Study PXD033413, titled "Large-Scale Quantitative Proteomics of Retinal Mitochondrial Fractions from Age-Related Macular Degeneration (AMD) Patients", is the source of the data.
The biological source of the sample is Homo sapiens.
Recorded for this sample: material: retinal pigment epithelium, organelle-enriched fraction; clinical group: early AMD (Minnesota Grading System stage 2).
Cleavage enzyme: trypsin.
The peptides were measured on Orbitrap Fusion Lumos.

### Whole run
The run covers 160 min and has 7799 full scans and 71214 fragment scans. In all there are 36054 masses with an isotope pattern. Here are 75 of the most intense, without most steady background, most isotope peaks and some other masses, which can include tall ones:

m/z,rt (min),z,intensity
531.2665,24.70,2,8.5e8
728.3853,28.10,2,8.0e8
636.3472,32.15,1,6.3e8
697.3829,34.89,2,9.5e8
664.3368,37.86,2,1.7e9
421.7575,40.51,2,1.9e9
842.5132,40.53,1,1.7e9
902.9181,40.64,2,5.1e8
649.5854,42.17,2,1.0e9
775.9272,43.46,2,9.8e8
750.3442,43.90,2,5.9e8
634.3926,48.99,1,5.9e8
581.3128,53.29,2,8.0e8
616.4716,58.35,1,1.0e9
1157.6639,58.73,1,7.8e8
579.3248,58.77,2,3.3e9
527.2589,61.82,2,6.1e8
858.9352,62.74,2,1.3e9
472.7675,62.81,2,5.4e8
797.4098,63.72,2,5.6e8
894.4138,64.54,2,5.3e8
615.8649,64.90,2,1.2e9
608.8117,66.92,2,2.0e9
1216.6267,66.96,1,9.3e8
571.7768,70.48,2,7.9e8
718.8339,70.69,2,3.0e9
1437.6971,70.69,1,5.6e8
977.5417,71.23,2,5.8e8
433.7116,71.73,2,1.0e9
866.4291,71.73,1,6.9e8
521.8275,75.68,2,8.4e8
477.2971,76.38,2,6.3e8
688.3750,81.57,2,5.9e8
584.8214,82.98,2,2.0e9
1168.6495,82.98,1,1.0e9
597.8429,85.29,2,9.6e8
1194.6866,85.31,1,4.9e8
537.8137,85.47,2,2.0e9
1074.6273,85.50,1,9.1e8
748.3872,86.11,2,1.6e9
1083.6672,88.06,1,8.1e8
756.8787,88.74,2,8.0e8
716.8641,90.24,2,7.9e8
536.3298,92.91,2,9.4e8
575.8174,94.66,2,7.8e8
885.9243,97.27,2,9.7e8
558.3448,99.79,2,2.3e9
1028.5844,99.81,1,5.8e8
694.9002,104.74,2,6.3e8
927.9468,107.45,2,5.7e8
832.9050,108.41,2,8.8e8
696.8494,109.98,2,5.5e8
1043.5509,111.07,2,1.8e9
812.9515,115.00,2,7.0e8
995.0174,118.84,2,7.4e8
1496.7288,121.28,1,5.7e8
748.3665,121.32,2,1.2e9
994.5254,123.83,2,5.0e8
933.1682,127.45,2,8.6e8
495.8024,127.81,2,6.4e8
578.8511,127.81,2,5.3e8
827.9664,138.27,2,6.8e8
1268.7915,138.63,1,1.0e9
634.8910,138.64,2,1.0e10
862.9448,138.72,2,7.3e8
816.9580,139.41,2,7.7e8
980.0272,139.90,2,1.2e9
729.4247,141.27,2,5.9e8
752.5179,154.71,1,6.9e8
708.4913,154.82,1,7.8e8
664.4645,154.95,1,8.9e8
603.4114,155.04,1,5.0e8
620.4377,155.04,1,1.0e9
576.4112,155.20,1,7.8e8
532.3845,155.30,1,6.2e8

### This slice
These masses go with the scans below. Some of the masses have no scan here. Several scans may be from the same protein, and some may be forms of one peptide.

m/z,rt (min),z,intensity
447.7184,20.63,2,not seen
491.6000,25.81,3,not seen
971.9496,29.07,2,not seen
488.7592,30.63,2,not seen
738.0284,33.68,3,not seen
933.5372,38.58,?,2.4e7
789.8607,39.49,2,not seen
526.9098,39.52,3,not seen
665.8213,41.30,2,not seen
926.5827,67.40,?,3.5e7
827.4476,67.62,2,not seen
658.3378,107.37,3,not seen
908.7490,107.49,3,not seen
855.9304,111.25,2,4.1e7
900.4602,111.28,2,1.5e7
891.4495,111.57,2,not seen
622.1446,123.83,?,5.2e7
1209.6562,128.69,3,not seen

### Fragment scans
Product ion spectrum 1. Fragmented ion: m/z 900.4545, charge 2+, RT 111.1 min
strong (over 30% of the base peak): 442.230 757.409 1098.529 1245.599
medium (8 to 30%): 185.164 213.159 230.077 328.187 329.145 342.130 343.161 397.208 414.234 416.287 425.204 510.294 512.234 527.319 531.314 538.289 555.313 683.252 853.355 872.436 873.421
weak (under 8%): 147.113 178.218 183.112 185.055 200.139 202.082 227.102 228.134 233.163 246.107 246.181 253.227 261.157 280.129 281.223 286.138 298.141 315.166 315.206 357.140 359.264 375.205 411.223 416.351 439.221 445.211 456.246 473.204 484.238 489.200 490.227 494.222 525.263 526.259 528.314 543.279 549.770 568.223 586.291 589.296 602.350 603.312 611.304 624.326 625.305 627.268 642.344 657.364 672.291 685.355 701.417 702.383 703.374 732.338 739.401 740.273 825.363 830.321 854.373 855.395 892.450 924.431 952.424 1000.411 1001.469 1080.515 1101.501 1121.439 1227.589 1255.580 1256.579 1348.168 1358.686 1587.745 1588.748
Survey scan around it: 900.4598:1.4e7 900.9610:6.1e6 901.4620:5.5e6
Candidates:
1. LVDNIFPEDPEDGLVK, 99%
Source protein: Protein EFR3 homolog B (EFR3B, Q9Y2G0)
Marked peaks:
147.113 y(1)
246.181 y(2)
359.264 y(3)
416.287 y(4)
531.314 y(5)
757.409 y(7)
872.436 y(8)
1098.529 y(10)
549.770 y(10)++
1245.599 y(11)
1358.686 y(12)
1587.745 y(14)
213.159 b(2)
328.187 b(3)
442.230 b(4)
555.313 b(5)
702.383 b(6)
642.344 y(6)-H2O
739.401 y(7)-H2O
1080.515 y(10)-H2O
1227.589 y(11)-H2O
425.204 b(4)-NH3
538.289 b(5)-NH3
685.355 b(6)-NH3
185.164 a(2)
414.234 a(4)
527.319 a(5)
200.139 internal-NI-CO
202.082 internal-DN-CO
227.102 internal-PE
228.134 internal-NI
230.077 internal-DN
233.163 internal-IF-CO
261.157 internal-IF
286.138 internal-DGL
329.145 internal-VDN
342.130 internal-PED
343.161 internal-DNI
375.205 internal-NIF
489.200 internal-FPED
490.227 internal-DNIF
512.234 internal-PEDGL
568.223 internal-PEDPE
611.304 internal-PEDGLV
683.252 internal-PEDPED
1588.748 y(14) iso1

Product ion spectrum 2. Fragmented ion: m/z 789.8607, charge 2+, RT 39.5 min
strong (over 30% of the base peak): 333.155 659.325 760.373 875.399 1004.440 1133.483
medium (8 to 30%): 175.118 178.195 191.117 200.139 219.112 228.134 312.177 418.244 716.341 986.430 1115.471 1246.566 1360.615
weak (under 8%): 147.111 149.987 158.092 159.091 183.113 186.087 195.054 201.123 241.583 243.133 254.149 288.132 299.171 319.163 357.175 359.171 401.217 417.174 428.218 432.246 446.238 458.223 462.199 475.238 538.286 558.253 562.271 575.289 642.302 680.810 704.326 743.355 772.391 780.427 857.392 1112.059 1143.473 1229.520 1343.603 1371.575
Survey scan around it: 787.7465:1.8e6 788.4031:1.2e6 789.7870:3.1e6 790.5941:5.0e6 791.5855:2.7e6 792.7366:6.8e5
Candidates:
1. FANIEEDTPSYHR, 99%
Source protein: Protein EFR3 homolog B (EFR3B, Q9Y2G0) (or a close relative)
Marked peaks:
175.118 y(1)
312.177 y(2)
475.238 y(3)
562.271 y(4)
659.325 y(5)
760.373 y(6)
875.399 y(7)
1004.440 y(8)
1133.483 y(9)
1246.566 y(10)
1360.615 y(11)
680.810 y(11)++
219.112 b(2)
333.155 b(3)
446.238 b(4)
704.326 b(6)
158.092 y(1)-NH3
642.302 y(5)-NH3
857.392 y(7)-H2O
986.430 y(8)-H2O
1115.471 y(9)-H2O
558.253 b(5)-NH3
191.117 a(2)
418.244 a(4)
186.087 internal-AN
200.139 internal-NI-CO
228.134 internal-NI
243.133 internal-IE
299.171 internal-ANI
357.175 internal-NIE

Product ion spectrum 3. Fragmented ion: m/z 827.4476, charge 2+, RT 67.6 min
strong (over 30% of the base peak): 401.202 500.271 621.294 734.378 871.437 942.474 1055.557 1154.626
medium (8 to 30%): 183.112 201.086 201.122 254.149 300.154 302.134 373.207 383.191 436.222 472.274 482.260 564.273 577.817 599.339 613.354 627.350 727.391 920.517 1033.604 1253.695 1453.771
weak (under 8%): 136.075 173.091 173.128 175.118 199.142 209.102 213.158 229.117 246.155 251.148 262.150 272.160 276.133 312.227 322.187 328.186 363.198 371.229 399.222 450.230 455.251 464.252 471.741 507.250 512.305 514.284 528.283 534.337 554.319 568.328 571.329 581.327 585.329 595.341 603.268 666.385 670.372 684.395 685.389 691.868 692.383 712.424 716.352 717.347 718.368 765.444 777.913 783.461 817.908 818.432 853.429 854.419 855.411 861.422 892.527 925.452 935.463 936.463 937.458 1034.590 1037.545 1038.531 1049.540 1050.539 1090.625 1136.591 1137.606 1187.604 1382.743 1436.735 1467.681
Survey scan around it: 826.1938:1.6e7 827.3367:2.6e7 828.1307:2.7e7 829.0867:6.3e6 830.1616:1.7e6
Candidates:
1. VTAEVVLAHLGGGSTSR, 99%
Source protein: Dolichyl-diphosphooligosaccharide--protein glycosyltransferase subunit 1 (RPN1, P04843)
Marked peaks:
175.118 y(1)
262.150 y(2)
363.198 y(3)
450.230 y(4)
507.250 y(5)
564.273 y(6)
621.294 y(7)
734.378 y(8)
871.437 y(9)
436.222 y(9)++
942.474 y(10)
471.741 y(10)++
1055.557 y(11)
528.283 y(11)++
1154.626 y(12)
577.817 y(12)++
1253.695 y(13)
627.350 y(13)++
1382.743 y(14)
691.868 y(14)++
1453.771 y(15)
727.391 y(15)++
777.913 y(16)++
201.122 b(2)
272.160 b(3)
401.202 b(4)
500.271 b(5)
599.339 b(6)
712.424 b(7)
783.461 b(8)
920.517 b(9)
1033.604 b(10)
1090.625 b(11)
717.347 y(8)-NH3
853.429 y(9)-H2O
925.452 y(10)-NH3
1037.545 y(11)-H2O
1038.531 y(11)-NH3
1137.606 y(12)-NH3
1436.735 y(15)-NH3
183.112 b(2)-H2O
254.149 b(3)-H2O
383.191 b(4)-H2O
482.260 b(5)-H2O
581.327 b(6)-H2O
765.444 b(8)-H2O
173.128 a(2)
373.207 a(4)
472.274 a(5)
892.527 a(9)
173.091 internal-TA
199.142 internal-VV
201.086 internal-AE
209.102 internal-AH
213.158 internal-VL
229.117 internal-EV
251.148 internal-HL
300.154 internal-AEV
302.134 internal-TAE
312.227 internal-VVL
322.187 internal-LAH
328.186 internal-EVV
399.222 internal-AEVV

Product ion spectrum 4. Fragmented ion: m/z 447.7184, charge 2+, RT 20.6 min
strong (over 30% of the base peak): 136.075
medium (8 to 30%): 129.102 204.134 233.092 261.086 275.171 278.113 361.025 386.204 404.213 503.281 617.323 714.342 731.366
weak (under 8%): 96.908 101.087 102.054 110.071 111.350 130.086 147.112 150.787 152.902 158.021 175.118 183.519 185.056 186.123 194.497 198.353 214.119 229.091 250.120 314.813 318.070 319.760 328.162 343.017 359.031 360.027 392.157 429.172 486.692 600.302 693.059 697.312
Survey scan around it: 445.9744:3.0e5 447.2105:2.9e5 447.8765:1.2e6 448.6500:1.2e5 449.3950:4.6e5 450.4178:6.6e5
Candidates:
1. YNNVEAGK, 99%
Source protein: Hydroxymethylglutaryl-CoA synthase, mitochondrial (HMGCS2, P54868)
Marked peaks:
147.112 y(1)
204.134 y(2)
275.171 y(3)
404.213 y(4)
503.281 y(5)
617.323 y(6)
731.366 y(7)
278.113 b(2)
392.157 b(3)
129.102 y(1)-H2O
130.086 y(1)-NH3
186.123 y(2)-H2O
386.204 y(4)-H2O
600.302 y(6)-NH3
714.342 y(7)-NH3
261.086 b(2)-NH3
250.120 a(2)
214.119 internal-NV
229.091 internal-NN
328.162 internal-NNV
102.054 Imm-E
136.075 Imm-Y

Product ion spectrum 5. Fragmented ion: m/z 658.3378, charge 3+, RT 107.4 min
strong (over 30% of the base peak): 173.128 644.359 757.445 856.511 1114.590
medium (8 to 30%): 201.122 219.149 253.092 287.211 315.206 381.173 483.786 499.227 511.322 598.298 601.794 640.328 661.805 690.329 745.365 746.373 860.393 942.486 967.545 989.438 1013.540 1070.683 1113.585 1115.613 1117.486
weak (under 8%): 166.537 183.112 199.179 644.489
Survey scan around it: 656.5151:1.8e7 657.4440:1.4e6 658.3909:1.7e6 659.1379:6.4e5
Candidates:
1. FVDHVFDEQVID[Dehydrated]SLTVK, 40%
2. FVDHVFDEQVIDSLT[Dehydrated]VK, 25%
3. FVDHVFDEQVIDS[Dehydrated]LTVK, 20%
Source protein: Dolichyl-diphosphooligosaccharide--protein glycosyltransferase subunit 1 (RPN1, P04843)
Marked peaks, taking the likeliest candidate:
644.359 y(6)
757.445 y(7)
856.511 y(8)
499.227 b(4)
598.298 b(5)
745.365 b(6)
860.393 b(7)
989.438 b(8)
1117.486 b(9)
967.545 y(9)-NH3
483.786 y(9)-H2O++
219.149 a(2)
173.128 internal-SL-CO
183.112 internal-SL-H2O
201.122 internal-SL
253.092 internal-DH

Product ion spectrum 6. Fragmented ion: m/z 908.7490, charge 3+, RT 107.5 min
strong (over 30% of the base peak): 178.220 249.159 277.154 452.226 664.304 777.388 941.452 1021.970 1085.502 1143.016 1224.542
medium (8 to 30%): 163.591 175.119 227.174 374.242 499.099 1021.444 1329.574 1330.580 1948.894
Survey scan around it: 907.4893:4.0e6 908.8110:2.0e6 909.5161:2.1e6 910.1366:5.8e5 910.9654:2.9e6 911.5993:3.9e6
Candidates:
1. YIYDQC[Carbamidomethyl]PAVAGYGPIEQLPDYNR with a sodium ion in place of a proton (+21.982 Da); the site is not settled, 40%
Source protein: Cytochrome b-c1 complex subunit 1, mitochondrial (UQCRC1, P31930), if the peptide is right
Marked peaks:
175.119 y(1)
452.226 y(3)
664.304 y(5)
777.388 y(6)
941.452 y(17)++
1085.502 y(19)++
1143.016 y(20)++
1224.542 y(21)++
277.154 b(2)
249.159 a(2)

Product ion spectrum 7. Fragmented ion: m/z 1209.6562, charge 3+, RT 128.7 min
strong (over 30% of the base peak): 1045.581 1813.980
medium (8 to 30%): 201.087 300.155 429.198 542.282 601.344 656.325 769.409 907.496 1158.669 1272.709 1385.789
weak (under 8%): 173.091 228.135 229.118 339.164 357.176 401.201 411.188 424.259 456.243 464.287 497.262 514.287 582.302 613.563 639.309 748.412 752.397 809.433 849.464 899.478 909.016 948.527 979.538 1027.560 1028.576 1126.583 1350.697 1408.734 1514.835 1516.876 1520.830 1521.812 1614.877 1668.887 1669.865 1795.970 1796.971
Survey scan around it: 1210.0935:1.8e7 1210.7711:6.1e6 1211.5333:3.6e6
Candidates:
1. DLGDKGLISYTEYLFLLTILTKPHSGFHVAFK at M+3, 90%
Source protein: Calcium uptake protein 2, mitochondrial (MICU2, Q8IYU8)
Marked peaks:
464.287 y(4)
601.344 y(5)
748.412 y(6)
1126.583 y(10)
1028.576 y(18)++
229.118 b(2)
899.478 b(9)
582.302 b(11)++
1272.709 y(22)-H2O++

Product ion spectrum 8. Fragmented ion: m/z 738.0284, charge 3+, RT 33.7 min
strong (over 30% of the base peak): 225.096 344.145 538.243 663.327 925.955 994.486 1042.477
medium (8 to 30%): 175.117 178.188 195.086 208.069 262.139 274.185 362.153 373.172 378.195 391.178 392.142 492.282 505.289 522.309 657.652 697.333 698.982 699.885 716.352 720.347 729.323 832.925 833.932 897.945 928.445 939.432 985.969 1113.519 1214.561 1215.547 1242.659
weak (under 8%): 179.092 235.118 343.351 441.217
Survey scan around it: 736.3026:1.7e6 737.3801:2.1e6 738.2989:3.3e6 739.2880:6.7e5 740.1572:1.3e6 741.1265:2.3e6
Candidates:
1. SHHGEHERPEFIAYPHLR, 90%
Source protein: Cytochrome c oxidase subunit 6A1, mitochondrial (COX6A1, P12074)
Marked peaks:
175.117 y(1)
522.309 y(4)
1242.659 y(10)
699.885 y(11)++
832.925 y(13)++
925.955 y(15)++
994.486 y(16)++
663.327 y(16)+++
225.096 b(2)
362.153 b(3)
505.289 y(4)-NH3
985.969 y(16)-NH3++
344.145 b(3)-H2O
195.086 internal-HG
235.118 internal-PH

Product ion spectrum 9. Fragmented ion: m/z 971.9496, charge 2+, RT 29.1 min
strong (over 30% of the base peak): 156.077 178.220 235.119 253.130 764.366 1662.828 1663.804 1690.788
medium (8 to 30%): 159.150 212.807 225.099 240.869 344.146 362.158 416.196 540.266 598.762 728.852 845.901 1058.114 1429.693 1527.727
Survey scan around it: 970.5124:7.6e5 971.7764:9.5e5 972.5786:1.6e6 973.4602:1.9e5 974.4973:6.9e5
Relative to scan 8, this peptide measures about 269.18 Da lighter. Recurring here: scan 8's b(2) and b(3). Shifted by that mass: that scan's y(4) to 253.130 (y(2) here).
Candidates:
1. SHHGEHERPEFIAYPH, 90%
Source protein: Cytochrome c oxidase subunit 6A1, mitochondrial (COX6A1, P12074)
Marked peaks:
156.077 y(1)
253.130 y(2)
416.196 y(3)
225.099 b(2)
362.158 b(3)
598.762 b(10)++
728.852 b(12)++
1527.727 b(13)
764.366 b(13)++
1690.788 b(14)
845.901 b(14)++
235.119 y(2)-H2O
344.146 b(3)-H2O

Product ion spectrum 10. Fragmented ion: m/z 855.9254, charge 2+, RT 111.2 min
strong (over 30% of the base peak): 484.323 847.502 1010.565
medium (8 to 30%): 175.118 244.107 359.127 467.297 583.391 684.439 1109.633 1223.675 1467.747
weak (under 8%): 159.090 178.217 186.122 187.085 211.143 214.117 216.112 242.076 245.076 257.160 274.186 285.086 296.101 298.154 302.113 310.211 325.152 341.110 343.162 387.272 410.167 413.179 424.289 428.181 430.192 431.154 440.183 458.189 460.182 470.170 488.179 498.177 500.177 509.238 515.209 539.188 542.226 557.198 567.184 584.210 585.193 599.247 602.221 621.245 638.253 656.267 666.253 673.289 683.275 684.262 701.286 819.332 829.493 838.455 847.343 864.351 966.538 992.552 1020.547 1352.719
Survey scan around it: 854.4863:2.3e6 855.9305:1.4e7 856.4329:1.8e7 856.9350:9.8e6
Candidates:
1. GWDENVYYTVPLVR, 99%
Source protein: Protein NipSnap homolog 1 (NIPSNAP1, Q9BPW8)
Marked peaks:
175.118 y(1)
274.186 y(2)
387.272 y(3)
484.323 y(4)
583.391 y(5)
684.439 y(6)
847.502 y(7)
1010.565 y(8)
1109.633 y(9)
1223.675 y(10)
1352.719 y(11)
1467.747 y(12)
244.107 b(2)
488.179 b(4)
602.221 b(5)
701.286 b(6)
864.351 b(7)
257.160 y(2)-NH3
467.297 y(4)-NH3
829.493 y(7)-H2O
992.552 y(8)-H2O
470.170 b(4)-H2O
584.210 b(5)-H2O
585.193 b(5)-NH3
683.275 b(6)-H2O
684.262 b(6)-NH3
216.112 a(2)
460.182 a(4)
673.289 a(6)
186.122 internal-NV-CO
211.143 internal-PL
214.117 internal-NV
245.076 internal-DE
302.113 internal-WD
310.211 internal-VPL
325.152 internal-ENV-H2O
343.162 internal-ENV
410.167 internal-YYT-H2O
428.181 internal-YYT
431.154 internal-WDE
458.189 internal-DENV
159.090 Imm-W

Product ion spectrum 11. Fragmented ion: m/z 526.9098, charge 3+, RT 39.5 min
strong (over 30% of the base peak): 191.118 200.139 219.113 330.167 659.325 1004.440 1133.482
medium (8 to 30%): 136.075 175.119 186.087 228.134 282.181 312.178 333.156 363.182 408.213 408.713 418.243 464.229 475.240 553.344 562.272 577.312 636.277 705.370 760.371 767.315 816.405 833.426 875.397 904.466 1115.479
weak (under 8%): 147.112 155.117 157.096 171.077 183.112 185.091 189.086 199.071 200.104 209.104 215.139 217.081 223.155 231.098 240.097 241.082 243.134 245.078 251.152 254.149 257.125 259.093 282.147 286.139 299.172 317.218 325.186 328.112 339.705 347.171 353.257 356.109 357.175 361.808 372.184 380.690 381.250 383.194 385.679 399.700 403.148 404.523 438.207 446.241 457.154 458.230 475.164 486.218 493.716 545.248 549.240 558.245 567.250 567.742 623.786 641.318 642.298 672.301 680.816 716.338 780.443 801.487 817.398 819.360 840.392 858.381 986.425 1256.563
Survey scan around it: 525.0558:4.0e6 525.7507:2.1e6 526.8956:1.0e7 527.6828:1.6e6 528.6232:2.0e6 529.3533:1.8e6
The same neutral mass as scan 2, at another charge and at about the same time. The peaks in common include that scan's y(3), y(4), y(5), y(6), y(7), y(8), y(9) and y(11)++.
Candidates:
1. FANIEEDTPSYHR, 99%
Source protein: Protein EFR3 homolog B (EFR3B, Q9Y2G0) (or a close relative)
Marked peaks:
175.119 y(1)
312.178 y(2)
475.240 y(3)
562.272 y(4)
659.325 y(5)
330.167 y(5)++
760.371 y(6)
380.690 y(6)++
875.397 y(7)
438.207 y(7)++
1004.440 y(8)
1133.482 y(9)
567.250 y(9)++
623.786 y(10)++
680.816 y(11)++
716.338 y(12)++
219.113 b(2)
333.156 b(3)
446.241 b(4)
819.360 b(7)
545.248 y(4)-NH3
641.318 y(5)-H2O
642.298 y(5)-NH3
372.184 y(6)-NH3++
858.381 y(7)-NH3
986.425 y(8)-H2O
493.716 y(8)-H2O++
1115.479 y(9)-H2O
672.301 y(11)-NH3++
191.118 a(2)
418.243 a(4)
157.096 internal-PS-CO
185.091 internal-PS
186.087 internal-AN
189.086 internal-DT-CO
199.071 internal-DT-H2O
200.139 internal-NI-CO
215.139 internal-IE-CO
217.081 internal-DT
228.134 internal-NI
231.098 internal-EE-CO
241.082 internal-EE-H2O
243.134 internal-IE
245.078 internal-ED
259.093 internal-EE
286.139 internal-TPS
299.172 internal-ANI
357.175 internal-NIE
475.164 internal-EEDT
486.218 internal-NIEE
136.075 Imm-Y

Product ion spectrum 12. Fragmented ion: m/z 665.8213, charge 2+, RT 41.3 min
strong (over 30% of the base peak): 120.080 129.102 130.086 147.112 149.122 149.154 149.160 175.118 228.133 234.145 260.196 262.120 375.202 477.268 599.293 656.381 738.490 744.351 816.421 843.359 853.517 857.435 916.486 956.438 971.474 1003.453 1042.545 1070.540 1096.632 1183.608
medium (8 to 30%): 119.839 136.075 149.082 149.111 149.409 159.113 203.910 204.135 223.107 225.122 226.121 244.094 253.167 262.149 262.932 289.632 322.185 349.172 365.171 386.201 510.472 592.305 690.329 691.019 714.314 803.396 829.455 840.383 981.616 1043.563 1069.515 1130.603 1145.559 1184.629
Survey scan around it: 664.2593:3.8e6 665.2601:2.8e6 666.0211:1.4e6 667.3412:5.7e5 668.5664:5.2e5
Candidates:
1. GGFLIEDAHESR, 99%
Source protein: Kin of IRRE-like protein 1 (KIRREL1, Q96J84)
Marked peaks:
175.118 y(1)
262.149 y(2)
599.293 y(5)
714.314 y(6)
843.359 y(7)
956.438 y(8)
262.120 b(3)
375.202 b(4)
803.396 b(8)
1069.515 b(10)
120.080 Imm-F

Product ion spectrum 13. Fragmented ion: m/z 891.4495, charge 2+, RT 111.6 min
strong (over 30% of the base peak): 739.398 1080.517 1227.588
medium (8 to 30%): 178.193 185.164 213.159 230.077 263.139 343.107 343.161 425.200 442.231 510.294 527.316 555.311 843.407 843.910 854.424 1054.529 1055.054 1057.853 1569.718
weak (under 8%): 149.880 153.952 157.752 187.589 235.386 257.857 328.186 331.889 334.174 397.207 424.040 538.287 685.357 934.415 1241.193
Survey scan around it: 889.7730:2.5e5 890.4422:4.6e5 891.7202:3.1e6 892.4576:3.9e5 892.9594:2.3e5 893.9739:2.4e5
Candidates:
1. LVDNIFPEDPED[Dehydrated]GLVK, 35%
2. LVDNIFPEDPE[Dehydrated]DGLVK, 5%
Source protein: Protein EFR3 homolog B (EFR3B, Q9Y2G0), if the peptide is right
Marked peaks, taking the likeliest candidate:
739.398 y(7)
854.424 y(8)
1080.517 y(10)
1227.588 y(11)
213.159 b(2)
328.186 b(3)
442.231 b(4)
555.311 b(5)
425.200 b(4)-NH3
538.287 b(5)-NH3
685.357 b(6)-NH3
185.164 a(2)
527.316 a(5)
230.077 internal-DN
343.161 internal-DNI

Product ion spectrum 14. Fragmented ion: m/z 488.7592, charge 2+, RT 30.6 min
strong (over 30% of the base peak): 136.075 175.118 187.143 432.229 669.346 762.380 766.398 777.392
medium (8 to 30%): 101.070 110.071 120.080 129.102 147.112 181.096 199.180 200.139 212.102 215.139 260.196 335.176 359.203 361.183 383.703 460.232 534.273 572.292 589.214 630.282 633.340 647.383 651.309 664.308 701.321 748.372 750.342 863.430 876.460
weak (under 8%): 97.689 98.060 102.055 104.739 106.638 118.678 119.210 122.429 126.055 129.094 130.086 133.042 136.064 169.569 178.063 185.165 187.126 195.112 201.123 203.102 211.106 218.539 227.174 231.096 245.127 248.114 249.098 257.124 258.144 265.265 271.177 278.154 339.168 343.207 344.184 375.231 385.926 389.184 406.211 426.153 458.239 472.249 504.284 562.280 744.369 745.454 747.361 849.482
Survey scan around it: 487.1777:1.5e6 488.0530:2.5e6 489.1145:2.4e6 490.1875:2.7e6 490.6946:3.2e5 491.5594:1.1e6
Candidates:
1. TIEVQQMK, 99%
Source protein: Ezrin (EZR, P15311) (or a close relative)
Marked peaks:
147.112 y(1)
278.154 y(2)
406.211 y(3)
534.273 y(4)
633.340 y(5)
762.380 y(6)
215.139 b(2)
344.184 b(3)
129.102 y(1)-H2O
130.086 y(1)-NH3
389.184 y(3)-NH3
744.369 y(6)-H2O
187.143 a(2)
101.070 Imm-Q
102.055 Imm-E

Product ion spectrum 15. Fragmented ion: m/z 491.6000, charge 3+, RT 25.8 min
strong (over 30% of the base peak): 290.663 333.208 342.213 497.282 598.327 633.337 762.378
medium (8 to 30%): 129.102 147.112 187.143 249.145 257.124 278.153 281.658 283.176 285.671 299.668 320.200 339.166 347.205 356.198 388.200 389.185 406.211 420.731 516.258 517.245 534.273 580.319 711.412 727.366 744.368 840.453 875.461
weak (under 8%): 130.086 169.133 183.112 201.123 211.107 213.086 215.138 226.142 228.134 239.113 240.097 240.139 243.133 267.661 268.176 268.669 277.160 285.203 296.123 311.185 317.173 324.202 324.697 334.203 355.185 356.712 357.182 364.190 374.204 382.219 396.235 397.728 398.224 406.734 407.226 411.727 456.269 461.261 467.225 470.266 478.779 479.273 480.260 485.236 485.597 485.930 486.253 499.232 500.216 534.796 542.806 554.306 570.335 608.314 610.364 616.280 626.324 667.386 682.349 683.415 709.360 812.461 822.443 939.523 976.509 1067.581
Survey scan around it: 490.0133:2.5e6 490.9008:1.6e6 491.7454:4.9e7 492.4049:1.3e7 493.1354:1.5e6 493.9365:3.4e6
Compared with scan 14, this peptide measures about 496.27 Da heavier. Recurring here: that scan's y(1), y(2), y(3), y(4), y(5) and y(6). Moved by the same mass: that scan's b(2) to 711.412 (b(6) here), b(3) to 840.453 (b(7) here).
Candidates:
1. RKPDTIEVQQMK, 99%
Source protein: Ezrin (EZR, P15311) (or a close relative)
Marked peaks:
147.112 y(1)
278.153 y(2)
406.211 y(3)
534.273 y(4)
633.337 y(5)
317.173 y(5)++
762.378 y(6)
875.461 y(7)
976.509 y(8)
285.203 b(2)
497.282 b(4)
249.145 b(4)++
598.327 b(5)
299.668 b(5)++
711.412 b(6)
840.453 b(7)
420.731 b(7)++
939.523 b(8)
470.266 b(8)++
1067.581 b(9)
129.102 y(1)-H2O
130.086 y(1)-NH3
388.200 y(3)-H2O
389.185 y(3)-NH3
516.258 y(4)-H2O
517.245 y(4)-NH3
744.368 y(6)-H2O
268.176 b(2)-NH3
479.273 b(4)-H2O
480.260 b(4)-NH3
240.139 b(4)-H2O++
580.319 b(5)-H2O
290.663 b(5)-H2O++
347.205 b(6)-H2O++
822.443 b(7)-H2O
411.727 b(7)-H2O++
461.261 b(8)-H2O++
570.335 a(5)
683.415 a(6)
812.461 a(7)
485.597 parent-H2O+++
187.143 internal-TI-CO
213.086 internal-PD
215.138 internal-TI
228.134 internal-VQ
243.133 internal-IE
257.124 internal-QQ
485.236 internal-EVQQ
485.930 parent-H2O+++ iso1

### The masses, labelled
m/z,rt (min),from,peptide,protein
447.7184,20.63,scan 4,YNNVEAGK,HMGCS2
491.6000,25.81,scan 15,RKPDTIEVQQMK,EZR (or a close relative)
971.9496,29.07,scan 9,SHHGEHERPEFIAYPH,COX6A1
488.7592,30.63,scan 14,TIEVQQMK,EZR (or a close relative)
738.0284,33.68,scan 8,SHHGEHERPEFIAYPHLR,COX6A1
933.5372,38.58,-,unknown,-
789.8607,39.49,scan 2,FANIEEDTPSYHR,EFR3B (or a close relative)
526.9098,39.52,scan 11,FANIEEDTPSYHR,EFR3B (or a close relative)
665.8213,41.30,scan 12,GGFLIEDAHESR,KIRREL1
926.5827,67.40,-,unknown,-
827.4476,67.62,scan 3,VTAEVVLAHLGGGSTSR,RPN1
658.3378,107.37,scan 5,FVDHVFDEQVID[Dehydrated]SLTVK (site uncertain),RPN1
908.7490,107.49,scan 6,YIYDQC[Carbamidomethyl]PAVAGYGPIEQLPDYNR with a sodium ion in place of a proton (+21.982 Da) (unlocalised) (only a guess),"UQCRC1, if the peptide is right"
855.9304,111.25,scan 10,GWDENVYYTVPLVR,NIPSNAP1
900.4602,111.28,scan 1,LVDNIFPEDPEDGLVK,EFR3B
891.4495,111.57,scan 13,LVDNIFPEDPED[Dehydrated]GLVK (only a guess),"EFR3B, if the peptide is right"
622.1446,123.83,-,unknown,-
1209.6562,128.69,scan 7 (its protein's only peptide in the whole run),DLGDKGLISYTEYLFLLTILTKPHSGFHVAFK at M+3,MICU2 (rests on one peptide)

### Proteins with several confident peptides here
- Scans 1, 2 and 11: 2 peptides of Protein EFR3 homolog B (EFR3B, Q9Y2G0). These scans cover residues 18-33 and 125-137 of its 817 residues. 1 of the peptides could also come from a close relative. Scan 13 may belong here too.
- Scans 3 and 5: 2 peptides of Dolichyl-diphosphooligosaccharide--protein glycosyltransferase subunit 1 (RPN1, P04843). These scans cover residues 49-65 and 355-371 of its 607 residues.
- Scans 8 and 9: 2 peptides of Cytochrome c oxidase subunit 6A1, mitochondrial (COX6A1, P12074). These scans cover residues 61-78 of its 109 residues.
- Scans 14 and 15: 2 peptides of Ezrin (EZR, P15311). These scans cover residues 295-306 of its 586 residues. Each could also come from a close relative.